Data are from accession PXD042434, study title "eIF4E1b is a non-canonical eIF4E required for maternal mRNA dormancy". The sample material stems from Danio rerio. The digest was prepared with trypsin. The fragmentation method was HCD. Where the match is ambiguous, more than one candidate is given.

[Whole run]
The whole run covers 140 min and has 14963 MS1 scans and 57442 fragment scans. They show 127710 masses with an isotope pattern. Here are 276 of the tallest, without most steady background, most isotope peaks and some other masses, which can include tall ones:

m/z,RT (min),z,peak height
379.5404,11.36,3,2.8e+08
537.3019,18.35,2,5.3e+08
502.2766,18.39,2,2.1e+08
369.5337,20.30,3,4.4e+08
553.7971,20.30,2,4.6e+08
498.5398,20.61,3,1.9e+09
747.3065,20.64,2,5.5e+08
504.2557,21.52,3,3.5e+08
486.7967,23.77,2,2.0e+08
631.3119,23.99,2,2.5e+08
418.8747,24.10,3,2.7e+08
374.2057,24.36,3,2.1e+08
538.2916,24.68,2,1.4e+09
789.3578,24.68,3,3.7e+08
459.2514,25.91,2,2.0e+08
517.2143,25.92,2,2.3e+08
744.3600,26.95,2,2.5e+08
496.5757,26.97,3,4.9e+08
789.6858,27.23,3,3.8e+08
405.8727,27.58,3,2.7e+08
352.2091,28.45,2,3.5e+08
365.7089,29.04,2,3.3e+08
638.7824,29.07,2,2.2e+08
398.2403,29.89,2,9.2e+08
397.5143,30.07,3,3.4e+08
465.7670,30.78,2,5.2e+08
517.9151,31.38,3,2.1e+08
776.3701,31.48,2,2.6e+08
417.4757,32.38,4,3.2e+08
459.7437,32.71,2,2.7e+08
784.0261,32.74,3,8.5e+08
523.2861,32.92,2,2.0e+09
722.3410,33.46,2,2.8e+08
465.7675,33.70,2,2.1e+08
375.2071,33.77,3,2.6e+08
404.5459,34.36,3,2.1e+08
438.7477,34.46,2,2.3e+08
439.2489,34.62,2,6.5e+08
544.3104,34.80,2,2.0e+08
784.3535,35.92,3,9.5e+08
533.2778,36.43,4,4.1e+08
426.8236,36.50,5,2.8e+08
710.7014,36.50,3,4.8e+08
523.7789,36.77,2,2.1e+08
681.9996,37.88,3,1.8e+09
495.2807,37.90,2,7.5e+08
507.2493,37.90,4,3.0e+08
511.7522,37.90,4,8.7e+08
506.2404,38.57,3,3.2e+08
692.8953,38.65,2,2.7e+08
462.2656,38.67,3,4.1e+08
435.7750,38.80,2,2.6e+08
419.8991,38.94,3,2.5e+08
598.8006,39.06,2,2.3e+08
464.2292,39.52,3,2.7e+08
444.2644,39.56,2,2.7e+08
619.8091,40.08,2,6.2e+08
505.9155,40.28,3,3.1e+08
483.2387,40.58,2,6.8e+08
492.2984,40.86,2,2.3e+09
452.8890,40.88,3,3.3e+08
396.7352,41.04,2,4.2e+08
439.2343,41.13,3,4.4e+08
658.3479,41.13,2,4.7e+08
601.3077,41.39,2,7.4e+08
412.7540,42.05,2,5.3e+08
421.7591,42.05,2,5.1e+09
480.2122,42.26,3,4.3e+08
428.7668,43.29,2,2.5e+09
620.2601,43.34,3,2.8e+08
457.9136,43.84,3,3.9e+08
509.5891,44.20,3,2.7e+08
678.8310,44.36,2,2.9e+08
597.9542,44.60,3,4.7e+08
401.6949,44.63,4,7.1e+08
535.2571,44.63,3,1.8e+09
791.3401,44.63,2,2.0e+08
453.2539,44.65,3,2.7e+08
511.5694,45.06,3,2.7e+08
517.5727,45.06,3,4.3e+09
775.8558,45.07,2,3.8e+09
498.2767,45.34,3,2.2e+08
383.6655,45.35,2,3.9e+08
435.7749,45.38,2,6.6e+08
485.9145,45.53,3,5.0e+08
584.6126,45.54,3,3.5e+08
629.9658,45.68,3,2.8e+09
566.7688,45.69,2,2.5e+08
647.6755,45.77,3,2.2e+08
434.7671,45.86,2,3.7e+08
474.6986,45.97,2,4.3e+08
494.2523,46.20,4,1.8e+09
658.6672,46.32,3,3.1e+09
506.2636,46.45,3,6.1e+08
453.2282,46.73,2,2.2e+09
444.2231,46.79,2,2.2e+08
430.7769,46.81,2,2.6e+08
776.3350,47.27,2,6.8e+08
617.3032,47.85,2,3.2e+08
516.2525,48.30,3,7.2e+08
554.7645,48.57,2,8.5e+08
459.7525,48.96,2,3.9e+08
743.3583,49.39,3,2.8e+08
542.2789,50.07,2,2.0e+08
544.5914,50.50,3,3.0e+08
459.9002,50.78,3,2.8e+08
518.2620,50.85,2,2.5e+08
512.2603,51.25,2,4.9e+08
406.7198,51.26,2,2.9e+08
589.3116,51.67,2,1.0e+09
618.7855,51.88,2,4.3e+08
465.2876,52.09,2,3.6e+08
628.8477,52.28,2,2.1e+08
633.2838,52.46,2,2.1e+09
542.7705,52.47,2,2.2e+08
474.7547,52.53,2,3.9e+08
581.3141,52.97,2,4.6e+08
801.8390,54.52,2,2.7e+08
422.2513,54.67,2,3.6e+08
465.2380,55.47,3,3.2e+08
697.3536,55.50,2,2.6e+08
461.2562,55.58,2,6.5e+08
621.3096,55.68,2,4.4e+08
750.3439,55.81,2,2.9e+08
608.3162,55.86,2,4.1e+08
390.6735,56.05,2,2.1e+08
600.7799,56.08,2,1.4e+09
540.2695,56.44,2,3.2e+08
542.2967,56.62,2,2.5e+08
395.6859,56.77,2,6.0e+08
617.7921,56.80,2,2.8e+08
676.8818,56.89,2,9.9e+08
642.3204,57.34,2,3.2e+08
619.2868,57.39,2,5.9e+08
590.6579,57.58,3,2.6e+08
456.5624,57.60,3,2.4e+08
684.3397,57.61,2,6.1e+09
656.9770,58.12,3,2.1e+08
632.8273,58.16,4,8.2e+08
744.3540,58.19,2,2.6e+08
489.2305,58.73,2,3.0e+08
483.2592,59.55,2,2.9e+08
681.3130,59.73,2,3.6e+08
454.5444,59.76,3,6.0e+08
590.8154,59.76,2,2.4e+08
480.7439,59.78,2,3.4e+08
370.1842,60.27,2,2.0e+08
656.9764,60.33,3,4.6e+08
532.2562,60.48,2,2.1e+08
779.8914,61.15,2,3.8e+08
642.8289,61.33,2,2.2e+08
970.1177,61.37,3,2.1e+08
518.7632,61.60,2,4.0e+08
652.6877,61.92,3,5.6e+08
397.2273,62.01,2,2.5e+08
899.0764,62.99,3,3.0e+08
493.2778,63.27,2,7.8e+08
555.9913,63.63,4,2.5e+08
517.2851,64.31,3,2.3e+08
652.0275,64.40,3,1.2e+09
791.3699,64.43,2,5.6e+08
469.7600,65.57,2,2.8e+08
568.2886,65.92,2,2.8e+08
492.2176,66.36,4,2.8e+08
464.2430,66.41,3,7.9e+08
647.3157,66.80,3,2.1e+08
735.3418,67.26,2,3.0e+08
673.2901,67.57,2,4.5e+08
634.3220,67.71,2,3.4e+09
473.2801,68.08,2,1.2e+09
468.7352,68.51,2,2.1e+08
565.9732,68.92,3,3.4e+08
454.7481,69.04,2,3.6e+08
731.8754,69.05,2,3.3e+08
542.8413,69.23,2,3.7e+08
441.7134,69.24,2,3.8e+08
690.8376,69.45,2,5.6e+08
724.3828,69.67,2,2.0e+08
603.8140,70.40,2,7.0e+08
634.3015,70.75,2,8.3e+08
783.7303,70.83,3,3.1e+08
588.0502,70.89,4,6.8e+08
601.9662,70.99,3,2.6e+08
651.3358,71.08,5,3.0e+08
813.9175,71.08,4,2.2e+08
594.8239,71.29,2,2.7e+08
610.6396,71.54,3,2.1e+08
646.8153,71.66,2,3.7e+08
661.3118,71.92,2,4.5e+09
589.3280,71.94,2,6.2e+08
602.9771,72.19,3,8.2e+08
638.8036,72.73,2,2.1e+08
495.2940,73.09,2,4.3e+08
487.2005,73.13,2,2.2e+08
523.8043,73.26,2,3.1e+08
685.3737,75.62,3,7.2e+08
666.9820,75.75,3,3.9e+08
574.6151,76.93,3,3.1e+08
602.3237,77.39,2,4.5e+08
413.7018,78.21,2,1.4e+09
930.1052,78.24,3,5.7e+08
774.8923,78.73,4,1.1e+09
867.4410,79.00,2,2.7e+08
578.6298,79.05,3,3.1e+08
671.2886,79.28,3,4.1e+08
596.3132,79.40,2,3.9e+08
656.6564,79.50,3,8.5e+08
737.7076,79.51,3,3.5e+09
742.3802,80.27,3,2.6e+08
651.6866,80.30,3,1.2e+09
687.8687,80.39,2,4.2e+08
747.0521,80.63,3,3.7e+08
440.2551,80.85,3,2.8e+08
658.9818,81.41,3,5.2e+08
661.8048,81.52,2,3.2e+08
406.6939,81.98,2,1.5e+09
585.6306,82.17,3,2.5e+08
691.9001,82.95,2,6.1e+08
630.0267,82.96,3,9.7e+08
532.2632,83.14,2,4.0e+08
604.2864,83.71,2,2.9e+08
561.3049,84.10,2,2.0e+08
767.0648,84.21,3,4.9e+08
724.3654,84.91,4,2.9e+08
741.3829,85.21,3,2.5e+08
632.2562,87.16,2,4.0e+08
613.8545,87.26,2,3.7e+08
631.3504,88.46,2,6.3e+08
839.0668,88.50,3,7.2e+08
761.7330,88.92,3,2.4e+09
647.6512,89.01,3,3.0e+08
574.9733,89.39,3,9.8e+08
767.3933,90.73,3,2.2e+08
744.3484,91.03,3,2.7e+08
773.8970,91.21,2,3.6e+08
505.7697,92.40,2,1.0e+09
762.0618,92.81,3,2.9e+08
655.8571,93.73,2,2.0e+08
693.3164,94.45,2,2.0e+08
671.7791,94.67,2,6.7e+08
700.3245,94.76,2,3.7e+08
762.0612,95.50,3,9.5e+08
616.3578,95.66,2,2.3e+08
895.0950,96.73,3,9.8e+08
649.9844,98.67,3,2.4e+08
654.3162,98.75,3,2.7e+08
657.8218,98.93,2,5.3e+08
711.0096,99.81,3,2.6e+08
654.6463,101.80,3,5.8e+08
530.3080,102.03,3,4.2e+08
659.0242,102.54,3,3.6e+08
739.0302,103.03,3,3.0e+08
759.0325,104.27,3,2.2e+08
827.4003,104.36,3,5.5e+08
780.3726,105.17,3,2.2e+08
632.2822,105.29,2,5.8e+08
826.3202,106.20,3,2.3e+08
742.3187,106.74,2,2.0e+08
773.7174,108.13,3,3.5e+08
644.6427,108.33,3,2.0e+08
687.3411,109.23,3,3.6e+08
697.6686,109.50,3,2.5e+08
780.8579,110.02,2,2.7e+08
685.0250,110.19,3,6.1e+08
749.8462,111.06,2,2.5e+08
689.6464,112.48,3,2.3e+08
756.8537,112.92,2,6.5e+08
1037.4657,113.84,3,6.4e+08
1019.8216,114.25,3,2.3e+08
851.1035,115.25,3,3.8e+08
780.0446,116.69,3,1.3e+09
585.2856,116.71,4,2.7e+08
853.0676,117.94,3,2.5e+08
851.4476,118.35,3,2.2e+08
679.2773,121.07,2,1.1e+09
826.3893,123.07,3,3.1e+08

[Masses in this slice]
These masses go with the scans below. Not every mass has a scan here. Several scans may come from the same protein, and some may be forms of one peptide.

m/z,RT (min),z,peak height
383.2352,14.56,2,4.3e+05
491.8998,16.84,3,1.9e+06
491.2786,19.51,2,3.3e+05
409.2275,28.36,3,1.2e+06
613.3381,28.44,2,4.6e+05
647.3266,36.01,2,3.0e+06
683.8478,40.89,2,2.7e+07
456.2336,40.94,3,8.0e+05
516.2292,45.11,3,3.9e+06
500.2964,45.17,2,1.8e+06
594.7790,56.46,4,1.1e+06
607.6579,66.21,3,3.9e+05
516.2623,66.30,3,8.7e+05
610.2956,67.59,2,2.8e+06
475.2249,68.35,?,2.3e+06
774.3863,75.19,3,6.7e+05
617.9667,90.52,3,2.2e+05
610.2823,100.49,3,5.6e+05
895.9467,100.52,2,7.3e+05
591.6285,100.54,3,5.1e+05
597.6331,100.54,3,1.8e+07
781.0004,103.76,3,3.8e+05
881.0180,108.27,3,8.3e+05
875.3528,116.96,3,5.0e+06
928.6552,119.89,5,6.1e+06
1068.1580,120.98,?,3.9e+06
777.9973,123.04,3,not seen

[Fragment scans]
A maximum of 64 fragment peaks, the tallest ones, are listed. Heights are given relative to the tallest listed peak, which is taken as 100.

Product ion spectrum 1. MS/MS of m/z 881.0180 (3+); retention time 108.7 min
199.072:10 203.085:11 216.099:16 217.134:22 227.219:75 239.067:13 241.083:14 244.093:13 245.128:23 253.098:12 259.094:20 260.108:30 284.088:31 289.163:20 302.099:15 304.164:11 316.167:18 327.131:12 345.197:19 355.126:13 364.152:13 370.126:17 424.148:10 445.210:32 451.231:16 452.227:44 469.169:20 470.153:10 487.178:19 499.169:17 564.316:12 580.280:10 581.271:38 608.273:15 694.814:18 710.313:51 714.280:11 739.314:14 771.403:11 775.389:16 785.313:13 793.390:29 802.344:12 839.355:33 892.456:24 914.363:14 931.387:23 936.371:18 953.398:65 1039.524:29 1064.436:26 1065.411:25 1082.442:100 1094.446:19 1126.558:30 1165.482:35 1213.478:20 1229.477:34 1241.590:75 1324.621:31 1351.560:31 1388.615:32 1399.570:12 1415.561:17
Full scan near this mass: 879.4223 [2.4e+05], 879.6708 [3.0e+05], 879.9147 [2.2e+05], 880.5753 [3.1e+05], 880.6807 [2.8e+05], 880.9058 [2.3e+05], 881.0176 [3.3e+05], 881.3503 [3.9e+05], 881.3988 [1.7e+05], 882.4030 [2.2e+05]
Assignment: EGDANPFAEYM[Oxidation]WMENEEEYNR via the M+1 peak
Match confidence: toss-up
Other possibilities: EGDANPFAEYMWM[Oxidation]ENEEEYNR via the M+1 peak (long shot); EGDANPFAEYMW[Oxidation]MENEEEYNR via the M+1 peak (long shot)
The site of the modification is ambiguous.
Peaks accounted for, taking the likeliest candidate:
ion	m/z
internal EN-CO	216.099
internal PF-CO	217.134
internal EE-H2O	241.083
internal EN	244.093
internal PF	245.128
internal EE	259.094
b(3)-H2O	284.088
y(2)	289.163
b(3)	302.099
internal PFA	316.167
b(4)-H2O	355.126
internal AEY	364.152
internal PFAE	445.210
y(3)	452.227
b(5)-H2O	469.169
b(5)-NH3	470.153
b(5)	487.178
y(4)	581.271
internal PFAEY	608.273
y(5)	710.313
b(7)-NH3	714.280
b(8)-NH3	785.313
b(8)	802.344
y(6)	839.355
b(9)-NH3	914.363
b(9)	931.387
y(7)-NH3	936.371
y(7)	953.398
y(8)-H2O	1064.436
y(8)-NH3	1065.411
y(8)	1082.442
b(10)	1094.446
y(9)	1213.478
y(10)	1399.570

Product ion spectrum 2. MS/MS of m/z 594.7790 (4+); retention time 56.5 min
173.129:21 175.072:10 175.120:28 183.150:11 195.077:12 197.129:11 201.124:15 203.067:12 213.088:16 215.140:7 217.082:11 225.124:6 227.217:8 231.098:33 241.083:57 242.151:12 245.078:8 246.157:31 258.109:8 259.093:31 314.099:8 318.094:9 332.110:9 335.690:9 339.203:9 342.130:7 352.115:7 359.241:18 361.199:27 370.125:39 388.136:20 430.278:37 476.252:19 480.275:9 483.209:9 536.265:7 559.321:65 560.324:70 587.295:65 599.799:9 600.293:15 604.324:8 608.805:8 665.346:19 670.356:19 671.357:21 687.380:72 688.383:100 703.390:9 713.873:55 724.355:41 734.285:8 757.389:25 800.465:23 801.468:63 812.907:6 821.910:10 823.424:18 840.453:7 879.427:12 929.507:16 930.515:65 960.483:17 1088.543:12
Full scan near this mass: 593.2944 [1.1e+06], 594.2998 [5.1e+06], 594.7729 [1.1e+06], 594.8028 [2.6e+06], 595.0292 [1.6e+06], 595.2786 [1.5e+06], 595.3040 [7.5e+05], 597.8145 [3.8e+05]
Assignment: ISSDDTDESPLQQHVHPEWR
Match confidence: near certain
Peaks accounted for:
ion	m/z
a(2)	173.129
y(1)	175.120
b(2)	201.124
internal DDT-H2O	314.099
internal SDD	318.094
internal DDT	332.110
internal PLQ	339.203
y(2)	361.199
y(11)+++	476.252
y(8)-NH3++	536.265
y(4)	587.295
y(9)-H2O++	599.799
y(9)-NH3++	600.293
internal PLQQH	604.324
y(9)++	608.805
y(10)++	665.346
internal PLQQHV	703.390
y(11)++	713.873
y(5)	724.355
b(7)	734.285
y(12)++	757.389
y(13)-H2O++	812.907
y(13)++	821.910
y(6)	823.424
y(14)++	879.427
y(7)	960.483
y(8)	1088.543
Likely also present: EEELQEALAR/2 at m/z 594.30, with y(2) 246.157, b(2) 259.093, y(3) 359.241, b(3) 388.136, y(4) 430.278, y(5) 559.321, y(6) 687.380, y(7) 800.465, y(8) 929.507

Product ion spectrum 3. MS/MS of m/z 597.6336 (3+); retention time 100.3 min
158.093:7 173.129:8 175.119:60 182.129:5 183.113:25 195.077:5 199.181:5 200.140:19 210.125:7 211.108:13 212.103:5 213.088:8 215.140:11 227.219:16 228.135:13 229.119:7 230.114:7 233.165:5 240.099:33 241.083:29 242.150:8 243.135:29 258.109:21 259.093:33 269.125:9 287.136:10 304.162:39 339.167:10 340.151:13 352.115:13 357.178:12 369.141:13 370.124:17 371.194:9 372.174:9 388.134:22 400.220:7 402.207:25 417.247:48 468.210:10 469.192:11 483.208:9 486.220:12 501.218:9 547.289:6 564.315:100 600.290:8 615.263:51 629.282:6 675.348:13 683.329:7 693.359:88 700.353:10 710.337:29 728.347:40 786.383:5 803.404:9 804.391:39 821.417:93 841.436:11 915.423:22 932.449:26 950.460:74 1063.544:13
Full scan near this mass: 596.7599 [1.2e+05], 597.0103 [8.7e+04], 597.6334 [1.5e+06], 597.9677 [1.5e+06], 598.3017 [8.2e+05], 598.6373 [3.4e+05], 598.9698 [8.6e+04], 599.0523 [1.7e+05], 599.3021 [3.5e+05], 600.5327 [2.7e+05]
Assignment: QVEEELLEQEFLER
Match confidence: near certain
Peaks accounted for:
ion	m/z
y(1)-NH3	158.093
y(1)	175.119
a(2)	200.140
b(2)-H2O	210.125
b(2)-NH3	211.108
internal EL-CO	215.140
b(2)	228.135
internal VE	229.119
internal EQ-CO	230.114
internal EQ-H2O	240.099
internal EE-H2O	241.083
internal EL	243.135
internal EQ	258.109
internal EE	259.093
y(2)-NH3	287.136
y(2)	304.162
b(3)-H2O	339.167
b(3)-NH3	340.151
b(3)	357.178
internal EEE-H2O	370.124
internal LEQ	371.194
internal EEL	372.174
internal EEE	388.134
y(3)-NH3	400.220
y(6)-H2O++	402.207
y(3)	417.247
b(4)-H2O	468.210
b(4)-NH3	469.192
b(4)	486.220
internal EEEL	501.218
y(4)-NH3	547.289
y(4)	564.315
b(5)	615.263
y(5)-H2O	675.348
y(5)	693.359
a(6)	700.353
b(6)-H2O	710.337
b(6)	728.347
y(6)-H2O	803.404
y(6)-NH3	804.391
y(6)	821.417
b(7)	841.436
y(7)-H2O	932.449
y(7)	950.460
y(8)	1063.544

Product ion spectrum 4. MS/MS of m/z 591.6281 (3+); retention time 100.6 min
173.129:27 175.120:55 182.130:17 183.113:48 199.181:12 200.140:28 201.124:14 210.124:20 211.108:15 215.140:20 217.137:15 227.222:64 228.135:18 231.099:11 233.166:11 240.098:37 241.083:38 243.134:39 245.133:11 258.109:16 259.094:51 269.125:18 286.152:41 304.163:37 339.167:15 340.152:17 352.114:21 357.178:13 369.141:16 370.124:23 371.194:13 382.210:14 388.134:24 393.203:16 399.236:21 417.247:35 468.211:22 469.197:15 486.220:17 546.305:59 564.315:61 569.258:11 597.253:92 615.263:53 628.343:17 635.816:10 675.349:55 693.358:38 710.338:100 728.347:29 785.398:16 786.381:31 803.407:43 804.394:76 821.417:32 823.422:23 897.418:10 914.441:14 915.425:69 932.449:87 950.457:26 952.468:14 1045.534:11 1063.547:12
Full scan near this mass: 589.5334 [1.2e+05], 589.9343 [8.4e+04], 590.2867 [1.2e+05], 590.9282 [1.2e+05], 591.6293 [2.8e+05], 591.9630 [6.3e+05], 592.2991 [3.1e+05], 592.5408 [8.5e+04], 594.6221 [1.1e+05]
Assignment: none found

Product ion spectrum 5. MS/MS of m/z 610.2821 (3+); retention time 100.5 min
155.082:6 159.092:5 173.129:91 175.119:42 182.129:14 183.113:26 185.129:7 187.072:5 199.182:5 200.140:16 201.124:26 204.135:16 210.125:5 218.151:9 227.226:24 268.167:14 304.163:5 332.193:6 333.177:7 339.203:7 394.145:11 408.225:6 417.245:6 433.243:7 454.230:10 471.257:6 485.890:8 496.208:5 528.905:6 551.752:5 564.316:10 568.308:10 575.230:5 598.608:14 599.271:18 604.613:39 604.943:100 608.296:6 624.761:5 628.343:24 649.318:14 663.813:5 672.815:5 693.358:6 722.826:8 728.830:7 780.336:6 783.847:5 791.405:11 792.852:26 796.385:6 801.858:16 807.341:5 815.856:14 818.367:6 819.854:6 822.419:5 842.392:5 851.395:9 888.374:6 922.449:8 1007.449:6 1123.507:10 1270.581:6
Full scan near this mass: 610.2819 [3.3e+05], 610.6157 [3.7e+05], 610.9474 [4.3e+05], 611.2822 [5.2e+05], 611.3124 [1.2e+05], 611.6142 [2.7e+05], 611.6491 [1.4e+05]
Assignment: QVEEELLEQEFLER and a calcium ion in place of two protons (+37.947 Da), position not fixed by the fragments
Match confidence: toss-up
Peaks accounted for:
ion	m/z
y(1)	175.119
a(2)	200.140
b(2)-H2O	210.125
y(2)	304.163
y(3)	417.245
y(4)	564.316
parent-NH3+++	604.613
y(5)	693.358

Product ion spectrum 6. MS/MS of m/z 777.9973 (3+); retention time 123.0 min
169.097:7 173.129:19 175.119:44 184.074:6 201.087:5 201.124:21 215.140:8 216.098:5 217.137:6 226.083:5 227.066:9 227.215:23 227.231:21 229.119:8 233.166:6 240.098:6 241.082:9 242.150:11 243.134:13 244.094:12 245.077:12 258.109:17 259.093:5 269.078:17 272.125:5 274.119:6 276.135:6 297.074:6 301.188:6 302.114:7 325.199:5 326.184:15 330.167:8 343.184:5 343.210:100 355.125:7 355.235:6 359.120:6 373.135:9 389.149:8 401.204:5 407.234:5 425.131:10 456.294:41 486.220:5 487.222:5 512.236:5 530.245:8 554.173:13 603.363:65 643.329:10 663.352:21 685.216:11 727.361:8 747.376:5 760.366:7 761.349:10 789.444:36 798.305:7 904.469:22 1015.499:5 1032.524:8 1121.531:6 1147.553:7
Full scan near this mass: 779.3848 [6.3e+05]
Assignment: C[+45.9877]FQEMLEEEDQDWFIPAR
Match confidence: very likely
Peaks accounted for:
ion	m/z
internal PA	169.097
y(1)	175.119
internal LE-CO	215.140
internal DQ-CO	216.098
internal ED-H2O	227.066
internal QE-H2O	240.098
internal EE-H2O	241.082
internal LE	243.134
internal DQ	244.094
internal ED	245.077
internal QE	258.109
internal EE	259.093
a(2)	269.078
internal DW-CO	274.119
internal FQ	276.135
b(2)	297.074
internal DW	302.114
y(3)-H2O	325.199
y(3)-NH3	326.184
y(3)	343.210
internal EDQ-H2O	355.125
internal DQD	359.120
internal EDQ	373.135
internal QEM	389.149
b(3)	425.131
y(4)	456.294
b(4)	554.173
y(5)	603.363
b(5)	685.216
y(6)	789.444
b(6)	798.305
y(7)	904.469
y(8)-NH3	1015.499
y(8)	1032.524
y(9)	1147.553

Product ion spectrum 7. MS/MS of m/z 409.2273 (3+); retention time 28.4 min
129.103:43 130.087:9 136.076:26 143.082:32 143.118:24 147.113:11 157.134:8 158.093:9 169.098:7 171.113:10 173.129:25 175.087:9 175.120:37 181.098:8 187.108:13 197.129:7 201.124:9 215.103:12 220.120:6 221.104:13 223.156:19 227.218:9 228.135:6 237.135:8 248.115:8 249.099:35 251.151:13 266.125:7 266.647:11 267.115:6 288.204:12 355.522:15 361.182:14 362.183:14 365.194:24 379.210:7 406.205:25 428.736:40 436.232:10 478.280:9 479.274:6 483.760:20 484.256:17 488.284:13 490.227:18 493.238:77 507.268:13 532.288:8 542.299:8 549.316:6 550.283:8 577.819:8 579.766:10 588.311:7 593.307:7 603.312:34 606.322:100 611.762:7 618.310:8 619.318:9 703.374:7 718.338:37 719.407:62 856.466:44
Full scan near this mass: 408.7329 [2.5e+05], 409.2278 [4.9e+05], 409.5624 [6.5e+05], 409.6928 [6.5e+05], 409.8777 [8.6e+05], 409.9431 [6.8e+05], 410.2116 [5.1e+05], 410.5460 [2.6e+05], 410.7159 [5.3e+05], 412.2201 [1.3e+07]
Assignment: AAVQHILSGSSR
Match confidence: near certain
Peaks accounted for:
ion	m/z
b(2)	143.082
internal AV-CO	143.118
y(1)-NH3	158.093
internal AV	171.113
internal LS-CO	173.129
y(1)	175.120
internal LS	201.124
internal HI-CO	223.156
internal VQ	228.135
internal HI	251.151
internal QH	266.125
internal VQH	365.194
internal QHI	379.210
y(4)	406.205
y(8)++	428.736
internal AVQH	436.232
internal VQHI	478.280
a(5)	479.274
y(9)-H2O++	483.760
y(9)-NH3++	484.256
y(5)	493.238
b(5)	507.268
y(10)++	542.299
y(11)++	577.819
y(6)-H2O	588.311
y(6)	606.322
y(7)	719.407
y(8)	856.466

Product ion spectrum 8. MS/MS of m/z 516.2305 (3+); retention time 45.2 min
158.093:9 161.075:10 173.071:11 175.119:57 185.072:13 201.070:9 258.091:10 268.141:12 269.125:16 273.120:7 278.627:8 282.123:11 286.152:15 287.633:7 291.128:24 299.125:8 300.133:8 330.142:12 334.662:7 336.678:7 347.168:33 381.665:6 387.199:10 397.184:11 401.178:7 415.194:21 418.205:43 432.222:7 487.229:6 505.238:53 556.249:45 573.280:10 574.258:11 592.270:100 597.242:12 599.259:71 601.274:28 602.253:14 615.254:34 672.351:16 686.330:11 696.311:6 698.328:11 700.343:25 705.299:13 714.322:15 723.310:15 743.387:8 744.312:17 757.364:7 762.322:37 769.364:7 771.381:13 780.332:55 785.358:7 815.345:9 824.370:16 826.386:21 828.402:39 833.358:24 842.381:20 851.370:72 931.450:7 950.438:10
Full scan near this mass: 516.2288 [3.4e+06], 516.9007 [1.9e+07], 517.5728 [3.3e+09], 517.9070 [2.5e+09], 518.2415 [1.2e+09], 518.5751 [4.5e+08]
Assignment: none found

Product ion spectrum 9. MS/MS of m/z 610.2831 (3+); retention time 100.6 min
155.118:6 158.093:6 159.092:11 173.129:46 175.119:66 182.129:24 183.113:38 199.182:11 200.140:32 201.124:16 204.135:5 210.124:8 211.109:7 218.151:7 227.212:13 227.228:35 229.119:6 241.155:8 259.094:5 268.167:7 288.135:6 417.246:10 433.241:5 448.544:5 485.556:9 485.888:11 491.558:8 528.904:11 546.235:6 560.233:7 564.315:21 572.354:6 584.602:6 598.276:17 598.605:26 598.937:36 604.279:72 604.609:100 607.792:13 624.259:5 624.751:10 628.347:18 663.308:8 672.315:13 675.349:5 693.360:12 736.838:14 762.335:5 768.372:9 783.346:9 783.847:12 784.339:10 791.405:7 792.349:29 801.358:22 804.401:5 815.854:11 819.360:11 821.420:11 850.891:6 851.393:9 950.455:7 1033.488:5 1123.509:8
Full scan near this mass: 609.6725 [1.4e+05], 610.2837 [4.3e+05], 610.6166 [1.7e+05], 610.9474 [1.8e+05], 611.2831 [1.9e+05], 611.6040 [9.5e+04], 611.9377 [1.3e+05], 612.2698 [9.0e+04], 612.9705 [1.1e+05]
Against scan 3, this peptide measures about 37.95 Da heavier. Shared peaks include that scan's y(1), y(3), y(4), y(5) and y(6).
Assignment: QVEEELLEQEFLER and a calcium ion in place of two protons (+37.947 Da), position not fixed by the fragments
Match confidence: very likely
Peaks accounted for:
ion	m/z
y(1)-NH3	158.093
y(1)	175.119
a(2)	200.140
internal VE-CO	201.124
b(2)-H2O	210.124
b(2)-NH3	211.109
internal VE	229.119
internal EE	259.094
y(3)	417.246
y(11)+++	491.558
y(4)	564.315
parent-H2O+++	604.279
parent-NH3+++	604.609
y(9)++	607.792
y(10)-H2O++	663.308
y(10)++	672.315
y(5)-H2O	675.349
y(5)	693.360
y(11)++	736.838
y(12)-H2O++	792.349
y(12)++	801.358
y(6)	821.420
y(13)++	850.891
y(13)++ isotope	851.393

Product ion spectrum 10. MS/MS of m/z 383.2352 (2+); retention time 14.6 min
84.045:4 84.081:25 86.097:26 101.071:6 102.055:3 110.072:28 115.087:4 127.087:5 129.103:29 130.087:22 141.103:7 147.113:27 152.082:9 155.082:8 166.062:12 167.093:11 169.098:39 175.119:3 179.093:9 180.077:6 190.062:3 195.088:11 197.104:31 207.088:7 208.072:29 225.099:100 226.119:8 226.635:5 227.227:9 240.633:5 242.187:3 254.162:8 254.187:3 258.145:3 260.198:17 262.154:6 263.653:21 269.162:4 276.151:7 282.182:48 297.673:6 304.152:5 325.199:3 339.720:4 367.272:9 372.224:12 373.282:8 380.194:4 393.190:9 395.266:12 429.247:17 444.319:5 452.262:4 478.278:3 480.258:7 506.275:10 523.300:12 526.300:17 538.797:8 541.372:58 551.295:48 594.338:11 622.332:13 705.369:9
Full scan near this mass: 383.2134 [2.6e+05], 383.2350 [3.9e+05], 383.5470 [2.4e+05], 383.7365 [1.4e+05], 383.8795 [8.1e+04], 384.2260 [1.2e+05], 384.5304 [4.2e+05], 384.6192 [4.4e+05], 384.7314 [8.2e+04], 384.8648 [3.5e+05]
Assignment: SHPAILK
Match confidence: near certain
Peaks accounted for:
ion	m/z
imm(K-NH3)	84.081
imm(L/I)	86.097
imm(H)	110.072
y(1)-H2O	129.103
y(1)-NH3	130.087
y(1)	147.113
a(2)	197.104
b(2)-H2O	207.088
b(2)	225.099
y(2)-H2O	242.187
y(2)	260.198
internal PAI	282.182
y(6)++	339.720
y(3)	373.282
b(4)	393.190
internal PAIL	395.266
y(4)	444.319
a(5)	478.278
b(5)	506.275
y(5)	541.372
Likely also present: APRPEAPGPQK/3 at m/z 383.21, with b(2) 169.098, b(3) 325.199, y(3) 372.224, y(4) 429.247, y(5) 526.300, b(5) 551.295, b(6) 622.332

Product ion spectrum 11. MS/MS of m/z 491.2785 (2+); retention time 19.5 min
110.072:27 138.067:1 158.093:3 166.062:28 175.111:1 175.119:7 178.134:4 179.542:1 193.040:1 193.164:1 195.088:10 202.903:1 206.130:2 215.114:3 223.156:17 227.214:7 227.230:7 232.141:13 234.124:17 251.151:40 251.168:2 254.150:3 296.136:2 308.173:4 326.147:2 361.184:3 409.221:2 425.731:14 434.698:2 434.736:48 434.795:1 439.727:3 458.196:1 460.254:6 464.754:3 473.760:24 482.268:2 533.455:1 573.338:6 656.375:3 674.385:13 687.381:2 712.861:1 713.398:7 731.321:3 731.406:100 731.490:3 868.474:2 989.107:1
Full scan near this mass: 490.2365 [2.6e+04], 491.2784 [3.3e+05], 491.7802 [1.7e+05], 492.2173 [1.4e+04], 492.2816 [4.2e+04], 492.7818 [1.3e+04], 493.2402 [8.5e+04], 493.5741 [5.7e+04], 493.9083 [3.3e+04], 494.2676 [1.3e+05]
Assignment: LHGTIVEGR
Match confidence: near certain
Peaks accounted for:
ion	m/z
imm(H)	110.072
y(1)-NH3	158.093
y(1)	175.119
internal HG	195.088
y(2)-NH3	215.114
a(2)	223.156
y(2)	232.141
b(2)	251.151
internal HGT	296.136
b(3)	308.173
y(3)	361.184
b(4)	409.221
y(8)-H2O++	425.731
y(8)++	434.736
y(4)	460.254
parent-H2O++	482.268
y(5)	573.338
y(6)-H2O	656.375
y(6)	674.385
y(7)-H2O	713.398
y(7)	731.406
y(8)	868.474

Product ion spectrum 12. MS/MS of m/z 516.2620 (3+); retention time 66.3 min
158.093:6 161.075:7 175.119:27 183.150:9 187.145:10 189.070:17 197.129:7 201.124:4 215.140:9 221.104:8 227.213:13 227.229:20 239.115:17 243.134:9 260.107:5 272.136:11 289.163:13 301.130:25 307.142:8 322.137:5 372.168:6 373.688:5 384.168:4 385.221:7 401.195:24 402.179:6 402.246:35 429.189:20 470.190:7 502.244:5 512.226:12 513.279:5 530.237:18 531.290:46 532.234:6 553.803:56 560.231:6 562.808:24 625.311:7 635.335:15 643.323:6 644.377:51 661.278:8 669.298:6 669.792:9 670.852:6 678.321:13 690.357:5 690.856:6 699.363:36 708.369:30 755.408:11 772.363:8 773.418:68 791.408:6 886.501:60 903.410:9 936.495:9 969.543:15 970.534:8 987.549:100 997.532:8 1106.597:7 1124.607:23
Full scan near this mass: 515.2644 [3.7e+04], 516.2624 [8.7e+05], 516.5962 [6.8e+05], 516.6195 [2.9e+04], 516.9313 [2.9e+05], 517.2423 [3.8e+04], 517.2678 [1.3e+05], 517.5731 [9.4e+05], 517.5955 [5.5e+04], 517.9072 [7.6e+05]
Assignment: MGAYHTIELELNR
Match confidence: near certain
Peaks accounted for:
ion	m/z
y(1)-NH3	158.093
a(2)	161.075
y(1)	175.119
internal TI-CO	187.145
b(2)	189.070
internal TI-H2O	197.129
internal TI	215.140
internal HT-H2O	221.104
internal HT	239.115
internal IE	243.134
b(3)	260.107
y(2)-NH3	272.136
y(2)	289.163
internal YH	301.130
b(6)-H2O++	322.137
internal AYH	372.168
internal YHT-H2O	384.168
y(3)-NH3	385.221
internal YHT	402.179
y(3)	402.246
internal GAYH	429.189
y(4)-H2O	513.279
y(4)	531.290
a(5)	532.234
y(9)-H2O++	553.803
b(5)	560.231
y(9)++	562.808
y(10)-H2O++	635.335
y(5)	644.377
b(6)	661.278
y(11)-H2O++	670.852
b(12)-NH3++	678.321
y(12)-H2O++	699.363
y(12)++	708.369
y(6)-H2O	755.408
y(6)	773.418
y(7)	886.501
b(8)	903.410
y(8)-H2O	969.543
y(8)	987.549
y(9)-H2O	1106.597
y(9)	1124.607

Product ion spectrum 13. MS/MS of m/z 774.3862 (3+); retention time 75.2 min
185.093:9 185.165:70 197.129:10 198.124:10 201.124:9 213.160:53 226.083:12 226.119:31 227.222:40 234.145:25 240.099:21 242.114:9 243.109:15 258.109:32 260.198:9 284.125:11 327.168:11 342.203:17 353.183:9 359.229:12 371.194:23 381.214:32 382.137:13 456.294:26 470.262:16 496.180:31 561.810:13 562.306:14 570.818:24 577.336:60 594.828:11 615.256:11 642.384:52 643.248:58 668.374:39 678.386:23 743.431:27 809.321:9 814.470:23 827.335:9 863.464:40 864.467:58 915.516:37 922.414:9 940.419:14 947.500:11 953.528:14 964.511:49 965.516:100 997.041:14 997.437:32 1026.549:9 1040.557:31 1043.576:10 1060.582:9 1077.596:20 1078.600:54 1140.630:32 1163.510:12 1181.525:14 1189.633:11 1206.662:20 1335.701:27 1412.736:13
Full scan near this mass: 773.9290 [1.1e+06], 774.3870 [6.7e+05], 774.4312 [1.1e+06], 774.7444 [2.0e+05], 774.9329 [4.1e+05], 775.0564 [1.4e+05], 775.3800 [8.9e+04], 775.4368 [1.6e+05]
Assignment: DEHNFPSLGPSPQTATPGEVIK
Match confidence: near certain
Peaks accounted for:
ion	m/z
internal GPS	242.114
y(2)	260.198
internal PGE	284.125
internal PQT	327.168
internal TATP	371.194
b(3)	382.137
b(4)	496.180
y(11)-H2O++	561.810
y(11)-NH3++	562.306
y(11)++	570.818
a(5)	615.256
y(6)	642.384
b(5)	643.248
y(7)	743.431
b(7)-H2O	809.321
y(8)	814.470
b(7)	827.335
y(9)	915.516
b(8)-H2O	922.414
b(8)	940.419
b(9)	997.437
y(10)-NH3	1026.549
y(10)	1043.576
y(11)	1140.630
b(11)-H2O	1163.510
b(11)	1181.525
Likely also present: VLEQLTGQTPVFSK/2 at m/z 773.93, with b(2) 213.160, y(2) 234.145, b(3) 342.203, y(3) 381.214, b(4) 470.262, y(5) 577.336, y(6) 678.386, y(8) 863.464, y(9) 964.511, y(10) 1077.596

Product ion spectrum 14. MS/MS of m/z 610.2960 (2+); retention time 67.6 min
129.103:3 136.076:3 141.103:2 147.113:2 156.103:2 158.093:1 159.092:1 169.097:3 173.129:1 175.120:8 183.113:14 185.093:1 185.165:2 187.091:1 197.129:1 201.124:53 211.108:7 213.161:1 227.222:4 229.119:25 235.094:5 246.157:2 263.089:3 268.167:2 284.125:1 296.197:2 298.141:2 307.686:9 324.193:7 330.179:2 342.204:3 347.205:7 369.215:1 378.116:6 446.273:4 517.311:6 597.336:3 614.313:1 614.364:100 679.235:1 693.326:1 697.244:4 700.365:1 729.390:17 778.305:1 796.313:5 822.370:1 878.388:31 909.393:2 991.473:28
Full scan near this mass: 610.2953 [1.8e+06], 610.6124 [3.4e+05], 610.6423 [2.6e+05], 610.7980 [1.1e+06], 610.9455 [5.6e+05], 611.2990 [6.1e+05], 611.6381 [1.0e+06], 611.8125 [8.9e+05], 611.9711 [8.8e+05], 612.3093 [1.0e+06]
Assignment: EVLC[+45.9877]DPAVTAR
Match confidence: very likely
Peaks accounted for:
ion	m/z
internal PA-CO	141.103
y(1)-NH3	158.093
internal PA	169.097
y(1)	175.120
internal VL-CO	185.165
a(2)	201.124
b(2)-H2O	211.108
internal VL	213.161
b(2)	229.119
internal LC[+45.9877]-CO	235.094
y(2)	246.157
internal LC[+45.9877]	263.089
internal PAV	268.167
internal DPA	284.125
y(6)++	307.686
b(3)-H2O	324.193
y(3)-NH3	330.179
b(3)	342.204
y(3)	347.205
internal PAVT	369.215
internal LC[+45.9877]D	378.116
y(4)	446.273
y(5)	517.311
y(6)-NH3	597.336
y(6)	614.364
y(7)	729.390
y(8)	878.388
y(9)	991.473

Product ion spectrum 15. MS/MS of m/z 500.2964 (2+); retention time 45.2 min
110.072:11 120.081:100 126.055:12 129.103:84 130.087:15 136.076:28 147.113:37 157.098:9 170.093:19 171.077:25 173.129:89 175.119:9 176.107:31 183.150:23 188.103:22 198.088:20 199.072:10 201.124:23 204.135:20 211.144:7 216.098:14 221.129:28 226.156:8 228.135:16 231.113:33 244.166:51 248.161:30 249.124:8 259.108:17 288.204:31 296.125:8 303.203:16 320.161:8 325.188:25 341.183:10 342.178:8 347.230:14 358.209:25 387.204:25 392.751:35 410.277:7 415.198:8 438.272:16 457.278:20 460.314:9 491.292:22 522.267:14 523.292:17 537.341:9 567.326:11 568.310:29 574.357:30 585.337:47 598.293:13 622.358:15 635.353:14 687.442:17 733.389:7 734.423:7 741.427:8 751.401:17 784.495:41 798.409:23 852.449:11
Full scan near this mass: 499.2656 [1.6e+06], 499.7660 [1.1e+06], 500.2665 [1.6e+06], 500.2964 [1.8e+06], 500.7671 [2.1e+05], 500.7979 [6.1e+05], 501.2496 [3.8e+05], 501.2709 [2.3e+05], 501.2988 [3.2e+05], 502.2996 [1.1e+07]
Assignment: QSPINIVTK
Match confidence: near certain
Peaks accounted for:
ion	m/z
y(1)-H2O	129.103
y(1)-NH3	130.087
y(1)	147.113
a(2)	188.103
b(2)-H2O	198.088
b(2)-NH3	199.072
b(2)	216.098
y(2)	248.161
b(3)-NH3	296.125
internal PIN	325.188
y(3)	347.230
y(7)++	392.751
internal PINI	438.272
y(4)	460.314
parent-H2O++	491.292
b(5)-H2O	522.267
internal PINIV	537.341
y(5)	574.357
b(6)-H2O	635.353
y(6)	687.442
b(7)-H2O	734.423
y(7)	784.495

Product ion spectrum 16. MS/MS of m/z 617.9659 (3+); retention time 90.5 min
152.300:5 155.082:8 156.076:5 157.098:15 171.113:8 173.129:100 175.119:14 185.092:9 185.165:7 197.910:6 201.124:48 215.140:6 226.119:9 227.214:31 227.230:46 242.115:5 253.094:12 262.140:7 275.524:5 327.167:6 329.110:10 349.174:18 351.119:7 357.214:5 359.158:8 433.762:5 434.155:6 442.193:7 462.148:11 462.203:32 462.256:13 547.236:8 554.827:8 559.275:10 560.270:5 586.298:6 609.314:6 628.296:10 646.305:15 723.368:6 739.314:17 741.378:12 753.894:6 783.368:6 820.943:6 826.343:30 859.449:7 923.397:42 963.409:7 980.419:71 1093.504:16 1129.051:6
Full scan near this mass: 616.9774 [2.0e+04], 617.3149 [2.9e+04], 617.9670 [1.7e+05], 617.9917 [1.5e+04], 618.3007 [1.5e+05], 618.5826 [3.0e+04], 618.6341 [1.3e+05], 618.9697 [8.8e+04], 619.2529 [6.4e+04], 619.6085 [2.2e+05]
Assignment: SLVGSDSIIGPSC[+45.9877]QISDK
Match confidence: very likely
Peaks accounted for:
ion	m/z
internal GP	155.082
internal VG	157.098
internal IG	171.113
a(2)	173.129
internal PS	185.092
b(2)	201.124
internal GPS	242.115
y(2)	262.140
y(3)	349.174
b(4)	357.214
internal VGSD	359.158
internal PSC[+45.9877]Q	462.148
y(8)++	462.203
y(4)	462.256
b(6)	559.275
b(7)-H2O	628.296
b(7)	646.305
y(6)	739.314
b(8)-H2O	741.378
y(7)	826.343
y(8)	923.397
y(9)	980.419
y(10)	1093.504

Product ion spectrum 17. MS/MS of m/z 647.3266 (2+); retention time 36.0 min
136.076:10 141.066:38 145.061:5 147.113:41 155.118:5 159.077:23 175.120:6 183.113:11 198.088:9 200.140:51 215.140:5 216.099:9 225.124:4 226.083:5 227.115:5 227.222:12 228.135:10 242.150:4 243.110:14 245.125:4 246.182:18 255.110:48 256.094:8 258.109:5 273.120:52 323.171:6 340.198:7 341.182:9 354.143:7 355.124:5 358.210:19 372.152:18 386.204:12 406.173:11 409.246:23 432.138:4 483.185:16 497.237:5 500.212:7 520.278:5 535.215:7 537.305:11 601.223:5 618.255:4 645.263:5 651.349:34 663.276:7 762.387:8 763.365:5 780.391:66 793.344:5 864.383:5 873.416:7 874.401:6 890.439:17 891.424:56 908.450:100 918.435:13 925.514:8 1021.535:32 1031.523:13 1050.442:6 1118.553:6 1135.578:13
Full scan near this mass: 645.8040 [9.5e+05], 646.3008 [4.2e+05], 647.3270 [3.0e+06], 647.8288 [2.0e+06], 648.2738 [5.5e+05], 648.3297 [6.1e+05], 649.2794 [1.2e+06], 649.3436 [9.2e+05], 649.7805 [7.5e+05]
Assignment: GTNIQENQYVK
Match confidence: near certain
Peaks accounted for:
ion	m/z
imm(Y)	136.076
b(2)-H2O	141.066
y(1)	147.113
b(2)	159.077
internal TN-H2O	198.088
internal NI-CO	200.140
internal TN	216.099
internal NI	228.135
internal IQ	242.150
internal NQ	243.110
a(3)	245.125
y(2)	246.182
b(3)-H2O	255.110
b(3)-NH3	256.094
internal QE	258.109
b(3)	273.120
internal QEN-H2O	354.143
a(4)	358.210
internal QEN	372.152
b(4)	386.204
internal NQY	406.173
y(3)	409.246
b(5)-NH3	497.237
internal QENQ	500.212
y(4)-NH3	520.278
internal ENQY	535.215
y(4)	537.305
y(5)	651.349
y(6)-H2O	762.387
y(6)-NH3	763.365
y(6)	780.391
y(7)-H2O	890.439
y(7)-NH3	891.424
y(7)	908.450
y(8)	1021.535
y(9)-NH3	1118.553
y(9)	1135.578

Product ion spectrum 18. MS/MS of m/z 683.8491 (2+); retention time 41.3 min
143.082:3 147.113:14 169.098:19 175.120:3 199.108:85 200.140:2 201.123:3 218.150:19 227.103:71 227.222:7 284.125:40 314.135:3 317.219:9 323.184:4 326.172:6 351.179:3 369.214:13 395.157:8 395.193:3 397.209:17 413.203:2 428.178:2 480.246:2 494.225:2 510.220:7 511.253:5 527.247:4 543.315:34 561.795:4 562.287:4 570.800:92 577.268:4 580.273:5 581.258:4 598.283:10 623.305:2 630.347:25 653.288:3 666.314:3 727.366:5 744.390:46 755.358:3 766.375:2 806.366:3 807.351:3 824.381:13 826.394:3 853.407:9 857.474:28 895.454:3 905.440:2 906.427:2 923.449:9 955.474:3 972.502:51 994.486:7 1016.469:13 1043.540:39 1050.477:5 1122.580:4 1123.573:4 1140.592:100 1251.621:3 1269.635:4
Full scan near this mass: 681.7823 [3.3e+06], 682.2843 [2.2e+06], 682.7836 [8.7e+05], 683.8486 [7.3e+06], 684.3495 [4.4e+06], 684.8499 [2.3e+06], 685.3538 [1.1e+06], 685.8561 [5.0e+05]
Assignment: PEPADINSPEVAK
Match confidence: near certain
Peaks accounted for:
ion	m/z
y(1)	147.113
internal PA	169.098
a(2)	199.108
y(2)-H2O	200.140
y(2)-NH3	201.123
y(2)	218.150
b(2)	227.103
internal PAD	284.125
internal SPE	314.135
y(3)	317.219
internal PEV	326.172
b(4)	395.193
internal PADI	397.209
internal SPEV	413.203
internal NSPE	428.178
b(5)	510.220
internal PADIN	511.253
y(5)	543.315
y(11)-H2O++	561.795
y(11)-NH3++	562.287
y(11)++	570.800
internal PADINS	598.283
b(6)	623.305
y(6)	630.347
y(7)-NH3	727.366
y(7)	744.390
b(8)-H2O	806.366
b(8)-NH3	807.351
b(8)	824.381
y(8)	857.474
y(9)-NH3	955.474
y(9)	972.502
y(10)	1043.540
b(10)	1050.477
y(11)-H2O	1122.580
y(11)-NH3	1123.573
y(11)	1140.592
y(12)-H2O	1251.621
y(12)	1269.635

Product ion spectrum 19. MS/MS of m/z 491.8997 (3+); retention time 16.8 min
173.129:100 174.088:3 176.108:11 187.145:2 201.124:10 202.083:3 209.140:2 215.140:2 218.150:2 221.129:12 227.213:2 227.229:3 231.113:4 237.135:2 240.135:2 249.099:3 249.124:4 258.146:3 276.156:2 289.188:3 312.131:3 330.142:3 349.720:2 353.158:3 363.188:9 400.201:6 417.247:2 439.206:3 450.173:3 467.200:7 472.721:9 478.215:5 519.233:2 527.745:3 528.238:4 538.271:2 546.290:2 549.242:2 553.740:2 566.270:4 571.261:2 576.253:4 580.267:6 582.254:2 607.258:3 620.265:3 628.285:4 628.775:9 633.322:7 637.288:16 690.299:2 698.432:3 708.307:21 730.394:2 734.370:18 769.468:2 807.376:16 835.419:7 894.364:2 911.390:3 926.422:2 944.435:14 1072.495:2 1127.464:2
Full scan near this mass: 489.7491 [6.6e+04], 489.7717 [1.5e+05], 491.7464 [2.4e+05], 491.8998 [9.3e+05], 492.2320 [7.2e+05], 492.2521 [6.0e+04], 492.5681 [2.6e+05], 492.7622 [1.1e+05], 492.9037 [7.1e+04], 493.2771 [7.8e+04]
Assignment: SLNSQHVTEDSEK
Match confidence: near certain
Peaks accounted for:
ion	m/z
a(2)	173.129
internal NS-CO	174.088
b(2)	201.124
internal NS	202.083
internal HV-CO	209.140
internal HV	237.135
y(2)-H2O	258.146
y(2)	276.156
internal NSQ-H2O	312.131
internal NSQ	330.142
internal SQH	353.158
y(3)	363.188
internal NSQH	467.200
y(8)++	472.721
y(4)	478.215
y(9)-H2O++	527.745
y(9)-NH3++	528.238
y(10)-H2O++	571.261
y(10)++	580.267
y(5)	607.258
y(11)-H2O++	628.285
y(11)-NH3++	628.775
y(11)++	637.288
y(6)-H2O	690.299
y(6)	708.307
y(7)	807.376
y(8)-H2O	926.422
y(8)	944.435
y(9)	1072.495
Likely also present: FTTSEQAAK/2 at m/z 491.75, with y(2) 218.150, b(2) 249.124, y(3) 289.188, y(4) 417.247, y(5) 546.290, y(6) 633.322, y(7) 734.370, y(8) 835.419

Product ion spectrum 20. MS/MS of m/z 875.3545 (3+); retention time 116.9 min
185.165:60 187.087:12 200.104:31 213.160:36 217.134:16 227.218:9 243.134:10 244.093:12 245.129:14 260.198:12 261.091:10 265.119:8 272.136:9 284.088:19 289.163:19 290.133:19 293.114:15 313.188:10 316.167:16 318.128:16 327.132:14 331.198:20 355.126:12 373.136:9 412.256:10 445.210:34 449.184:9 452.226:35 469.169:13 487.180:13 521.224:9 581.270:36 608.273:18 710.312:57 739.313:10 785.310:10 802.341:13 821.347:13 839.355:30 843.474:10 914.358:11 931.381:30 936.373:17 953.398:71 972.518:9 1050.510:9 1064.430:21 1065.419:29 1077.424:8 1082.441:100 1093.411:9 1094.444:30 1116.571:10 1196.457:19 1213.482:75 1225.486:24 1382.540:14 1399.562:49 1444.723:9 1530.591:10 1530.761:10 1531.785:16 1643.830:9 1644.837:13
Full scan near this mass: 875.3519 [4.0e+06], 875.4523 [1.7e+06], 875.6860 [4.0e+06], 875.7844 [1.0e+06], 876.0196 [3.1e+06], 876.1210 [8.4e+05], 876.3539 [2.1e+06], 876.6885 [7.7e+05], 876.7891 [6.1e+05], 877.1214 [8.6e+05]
Assignment: EGDANPFAEYMWMENEEEYNR
Match confidence: near certain
Peaks accounted for:
ion	m/z
internal PF-CO	217.134
internal EN	244.093
internal PF	245.129
internal ME	261.091
internal EY-CO	265.119
y(2)-NH3	272.136
b(3)-H2O	284.088
y(2)	289.163
internal MW-CO	290.133
internal EY	293.114
internal PFA	316.167
internal MW	318.128
b(4)-H2O	355.126
b(4)	373.136
internal PFAE	445.210
y(3)	452.226
b(5)-H2O	469.169
b(5)	487.180
y(4)	581.270
internal PFAEY	608.273
y(5)	710.312
internal PFAEYM	739.313
b(8)-NH3	785.310
b(8)	802.341
y(6)-H2O	821.347
y(6)	839.355
b(9)-NH3	914.358
b(9)	931.381
y(7)-NH3	936.373
y(7)	953.398
y(8)-H2O	1064.430
y(8)-NH3	1065.419
b(10)-NH3	1077.424
y(8)	1082.441
b(10)	1094.444
y(9)-NH3	1196.457
y(9)	1213.482
b(11)	1225.486
y(10)-NH3	1382.540
y(10)	1399.562
y(11)	1530.591

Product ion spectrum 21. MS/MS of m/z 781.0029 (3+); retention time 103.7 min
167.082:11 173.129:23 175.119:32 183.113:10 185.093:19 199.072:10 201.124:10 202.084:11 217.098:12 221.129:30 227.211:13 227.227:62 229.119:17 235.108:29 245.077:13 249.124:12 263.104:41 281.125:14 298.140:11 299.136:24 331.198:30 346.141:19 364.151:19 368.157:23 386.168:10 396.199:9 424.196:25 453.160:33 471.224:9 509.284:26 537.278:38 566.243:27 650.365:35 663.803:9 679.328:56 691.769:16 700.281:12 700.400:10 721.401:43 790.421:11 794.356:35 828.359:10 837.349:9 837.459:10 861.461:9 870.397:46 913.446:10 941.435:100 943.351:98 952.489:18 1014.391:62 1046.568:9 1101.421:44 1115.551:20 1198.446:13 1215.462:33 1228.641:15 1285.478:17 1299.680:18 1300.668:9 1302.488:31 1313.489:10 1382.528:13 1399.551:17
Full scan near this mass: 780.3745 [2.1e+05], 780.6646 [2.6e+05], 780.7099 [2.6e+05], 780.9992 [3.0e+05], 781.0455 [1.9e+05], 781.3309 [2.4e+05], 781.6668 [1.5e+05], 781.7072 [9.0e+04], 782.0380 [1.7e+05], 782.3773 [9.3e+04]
Assignment: AQSHILAC[+45.9877]APSNSAC[+45.9877]DLLC[+45.9877]ER via the M+1 peak
Match confidence: very likely
Peaks accounted for:
ion	m/z
internal PS-H2O	167.082
y(1)	175.119
internal PS	185.093
internal DL-CO	201.124
internal SN	202.084
internal DL	229.119
internal PSN-H2O	281.125
internal PSN	299.136
internal PSNS	386.168
a(4)	396.199
b(4)	424.196
y(3)	453.160
b(9)++	471.224
a(5)	509.284
b(5)	537.278
y(4)	566.243
b(6)	650.365
b(13)++	663.803
y(5)	679.328
y(12)-NH3++	691.769
y(12)++	700.281
b(7)	721.401
y(6)	794.356
b(8)	870.397
a(9)	913.446
b(9)	941.435
y(7)	943.351
y(8)	1014.391
y(9)	1101.421
y(10)-NH3	1198.446
y(10)	1215.462
y(11)-NH3	1285.478
y(11)	1302.488
y(12)-NH3	1382.528
y(12)	1399.551

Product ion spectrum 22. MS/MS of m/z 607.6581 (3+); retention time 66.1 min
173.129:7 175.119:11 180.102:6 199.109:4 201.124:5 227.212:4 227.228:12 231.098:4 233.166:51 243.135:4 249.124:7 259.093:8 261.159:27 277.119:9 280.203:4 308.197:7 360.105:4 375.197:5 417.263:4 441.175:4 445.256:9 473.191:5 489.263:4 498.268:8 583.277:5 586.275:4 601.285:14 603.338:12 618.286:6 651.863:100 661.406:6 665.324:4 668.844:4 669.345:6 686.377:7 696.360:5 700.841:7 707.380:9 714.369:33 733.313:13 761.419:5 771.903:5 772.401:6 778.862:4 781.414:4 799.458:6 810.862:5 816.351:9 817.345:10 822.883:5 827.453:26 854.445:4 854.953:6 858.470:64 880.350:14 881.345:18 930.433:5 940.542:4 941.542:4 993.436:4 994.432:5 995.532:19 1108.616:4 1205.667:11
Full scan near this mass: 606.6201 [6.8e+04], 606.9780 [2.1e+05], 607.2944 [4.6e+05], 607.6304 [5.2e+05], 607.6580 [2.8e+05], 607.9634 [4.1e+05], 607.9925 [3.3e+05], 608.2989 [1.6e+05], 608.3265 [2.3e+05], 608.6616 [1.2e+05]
Assignment: LFEEPPIHPTAVVSER
Match confidence: near certain
Peaks accounted for:
ion	m/z
y(1)	175.119
internal PT	199.109
internal EE-CO	231.098
a(2)	233.166
internal FE-CO	249.124
internal EE	259.093
b(2)	261.159
internal FE	277.119
internal PPI	308.197
internal PPIH	445.256
y(9)-H2O++	489.263
y(9)++	498.268
y(11)++	603.338
y(12)++	651.863
y(13)-H2O++	707.380
y(7)	761.419
y(14)-H2O++	771.903
y(14)-NH3++	772.401
y(15)++	854.445
y(15)++ isotope	854.953
y(8)	858.470
y(9)	995.532
y(10)	1108.616
y(11)	1205.667
Likely also present: KLEDDILIM[Oxidation]DDQNNK/3 at m/z 607.30, with y(3) 375.197, b(5) 601.285, y(5) 618.286, b(6) 714.369, y(6) 733.313, b(7) 827.453, y(7) 880.350, b(8) 940.542, y(8) 993.436

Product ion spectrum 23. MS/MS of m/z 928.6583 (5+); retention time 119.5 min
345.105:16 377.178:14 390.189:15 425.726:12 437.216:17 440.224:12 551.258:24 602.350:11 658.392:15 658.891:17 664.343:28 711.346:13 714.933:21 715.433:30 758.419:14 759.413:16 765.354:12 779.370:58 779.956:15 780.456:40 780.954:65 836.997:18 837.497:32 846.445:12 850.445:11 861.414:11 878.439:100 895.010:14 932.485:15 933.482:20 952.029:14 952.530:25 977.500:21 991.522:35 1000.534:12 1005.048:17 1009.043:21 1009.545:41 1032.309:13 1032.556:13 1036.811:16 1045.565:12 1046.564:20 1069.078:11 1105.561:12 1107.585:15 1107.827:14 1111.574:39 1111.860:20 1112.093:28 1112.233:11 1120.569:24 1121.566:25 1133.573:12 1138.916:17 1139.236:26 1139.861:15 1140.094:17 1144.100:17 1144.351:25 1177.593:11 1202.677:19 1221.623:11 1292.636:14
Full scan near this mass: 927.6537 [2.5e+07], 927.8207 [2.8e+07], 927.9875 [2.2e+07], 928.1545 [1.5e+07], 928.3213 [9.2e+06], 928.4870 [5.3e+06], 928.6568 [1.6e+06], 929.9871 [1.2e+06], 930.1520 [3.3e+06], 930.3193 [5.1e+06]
Assignment: AVQ[Ammonia-loss]FHLHWGISSGPGSEHTIDGEQYPMELHIVHMKQKYIR
Match confidence: long shot
Other possibilities: NGDNSQDISELYQIFSDEVLGSGQFGVVYGGTHRQTGRPVAIK (long shot); AVQFHLHWGISSGPGSEHTIDGEQ[Ammonia-loss]YPMELHIVHMKQKYIR (long shot)
Peaks accounted for, taking the likeliest candidate:
ion	m/z
y(10)++	658.392
y(10)++ isotope	658.891
b(15)++	779.370
y(17)++	1107.585
y(9)	1202.677

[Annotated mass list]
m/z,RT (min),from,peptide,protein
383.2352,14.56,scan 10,SHPAILK,mov10a
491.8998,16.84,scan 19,SLNSQHVTEDSEK,eif2b3
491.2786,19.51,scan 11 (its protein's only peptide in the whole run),LHGTIVEGR,rbfox2 (rests on one peptide)
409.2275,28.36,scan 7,AAVQHILSGSSR,mov10a
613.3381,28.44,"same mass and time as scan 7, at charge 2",AAVQHILSGSSR,mov10a
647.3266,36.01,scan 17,GTNIQENQYVK,pelo
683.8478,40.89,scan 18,PEPADINSPEVAK,paip2b
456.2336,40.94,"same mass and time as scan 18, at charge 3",PEPADINSPEVAK,paip2b
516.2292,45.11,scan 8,unknown,-
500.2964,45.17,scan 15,QSPINIVTK,ca4a
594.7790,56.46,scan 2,ISSDDTDESPLQQHVHPEWR,mov10a
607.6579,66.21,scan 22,LFEEPPIHPTAVVSER,eif2b3
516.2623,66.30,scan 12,MGAYHTIELELNR,pelo
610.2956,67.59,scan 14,EVLC[+45.9877]DPAVTAR,pelo
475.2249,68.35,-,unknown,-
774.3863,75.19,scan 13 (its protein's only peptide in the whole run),DEHNFPSLGPSPQTATPGEVIK,otud4 (rests on one peptide)
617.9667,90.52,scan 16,SLVGSDSIIGPSC[+45.9877]QISDK,eif2b3
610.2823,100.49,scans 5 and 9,"QVEEELLEQEFLER plus a calcium ion in place of two protons (+37.947 Da), site not determined",paip2b
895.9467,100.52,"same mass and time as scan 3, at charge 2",QVEEELLEQEFLER,paip2b
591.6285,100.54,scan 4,unknown,-
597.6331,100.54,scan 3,QVEEELLEQEFLER,paip2b
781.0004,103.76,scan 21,AQSHILAC[+45.9877]APSNSAC[+45.9877]DLLC[+45.9877]ER via the M+1 peak,mov10a
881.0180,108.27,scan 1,EGDANPFAEYM[Oxidation]WMENEEEYNR via the M+1 peak (site uncertain),paip2b
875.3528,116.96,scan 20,EGDANPFAEYMWMENEEEYNR,paip2b
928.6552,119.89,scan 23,AVQ[Ammonia-loss]FHLHWGISSGPGSEHTIDGEQYPMELHIVHMKQKYIR (only a guess),"ca4a, if the peptide is right"
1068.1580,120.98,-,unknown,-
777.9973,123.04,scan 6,C[+45.9877]FQEMLEEEDQDWFIPAR,paip2b

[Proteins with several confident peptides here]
- Scans 1, 3, 6, 9, 18 and 20: 4 peptides of Polyadenylate-binding protein-interacting protein 2B (paip2b, Q6PBS9). These scans cover residues 2-14 and 34-86 of its 131 residues. Scan 5 may belong here too.
- Scans 2, 7, 10 and 21: 4 peptides of RNA helicase (mov10a, E7FAV9). These scans cover residues 522-533, 563-583, 750-756 and 979-998 of its 1001 residues.
- Scans 12, 14 and 17: 3 peptides of Protein pelota homolog (pelo, Q7ZWC4). These scans cover residues 85-108 and 255-265 of its 385 residues.
- Scans 16, 19 and 22: 3 peptides of Translation initiation factor eIF2B subunit gamma (eif2b3, Q7ZTY5). These scans cover residues 244-256 and 335-368 of its 453 residues.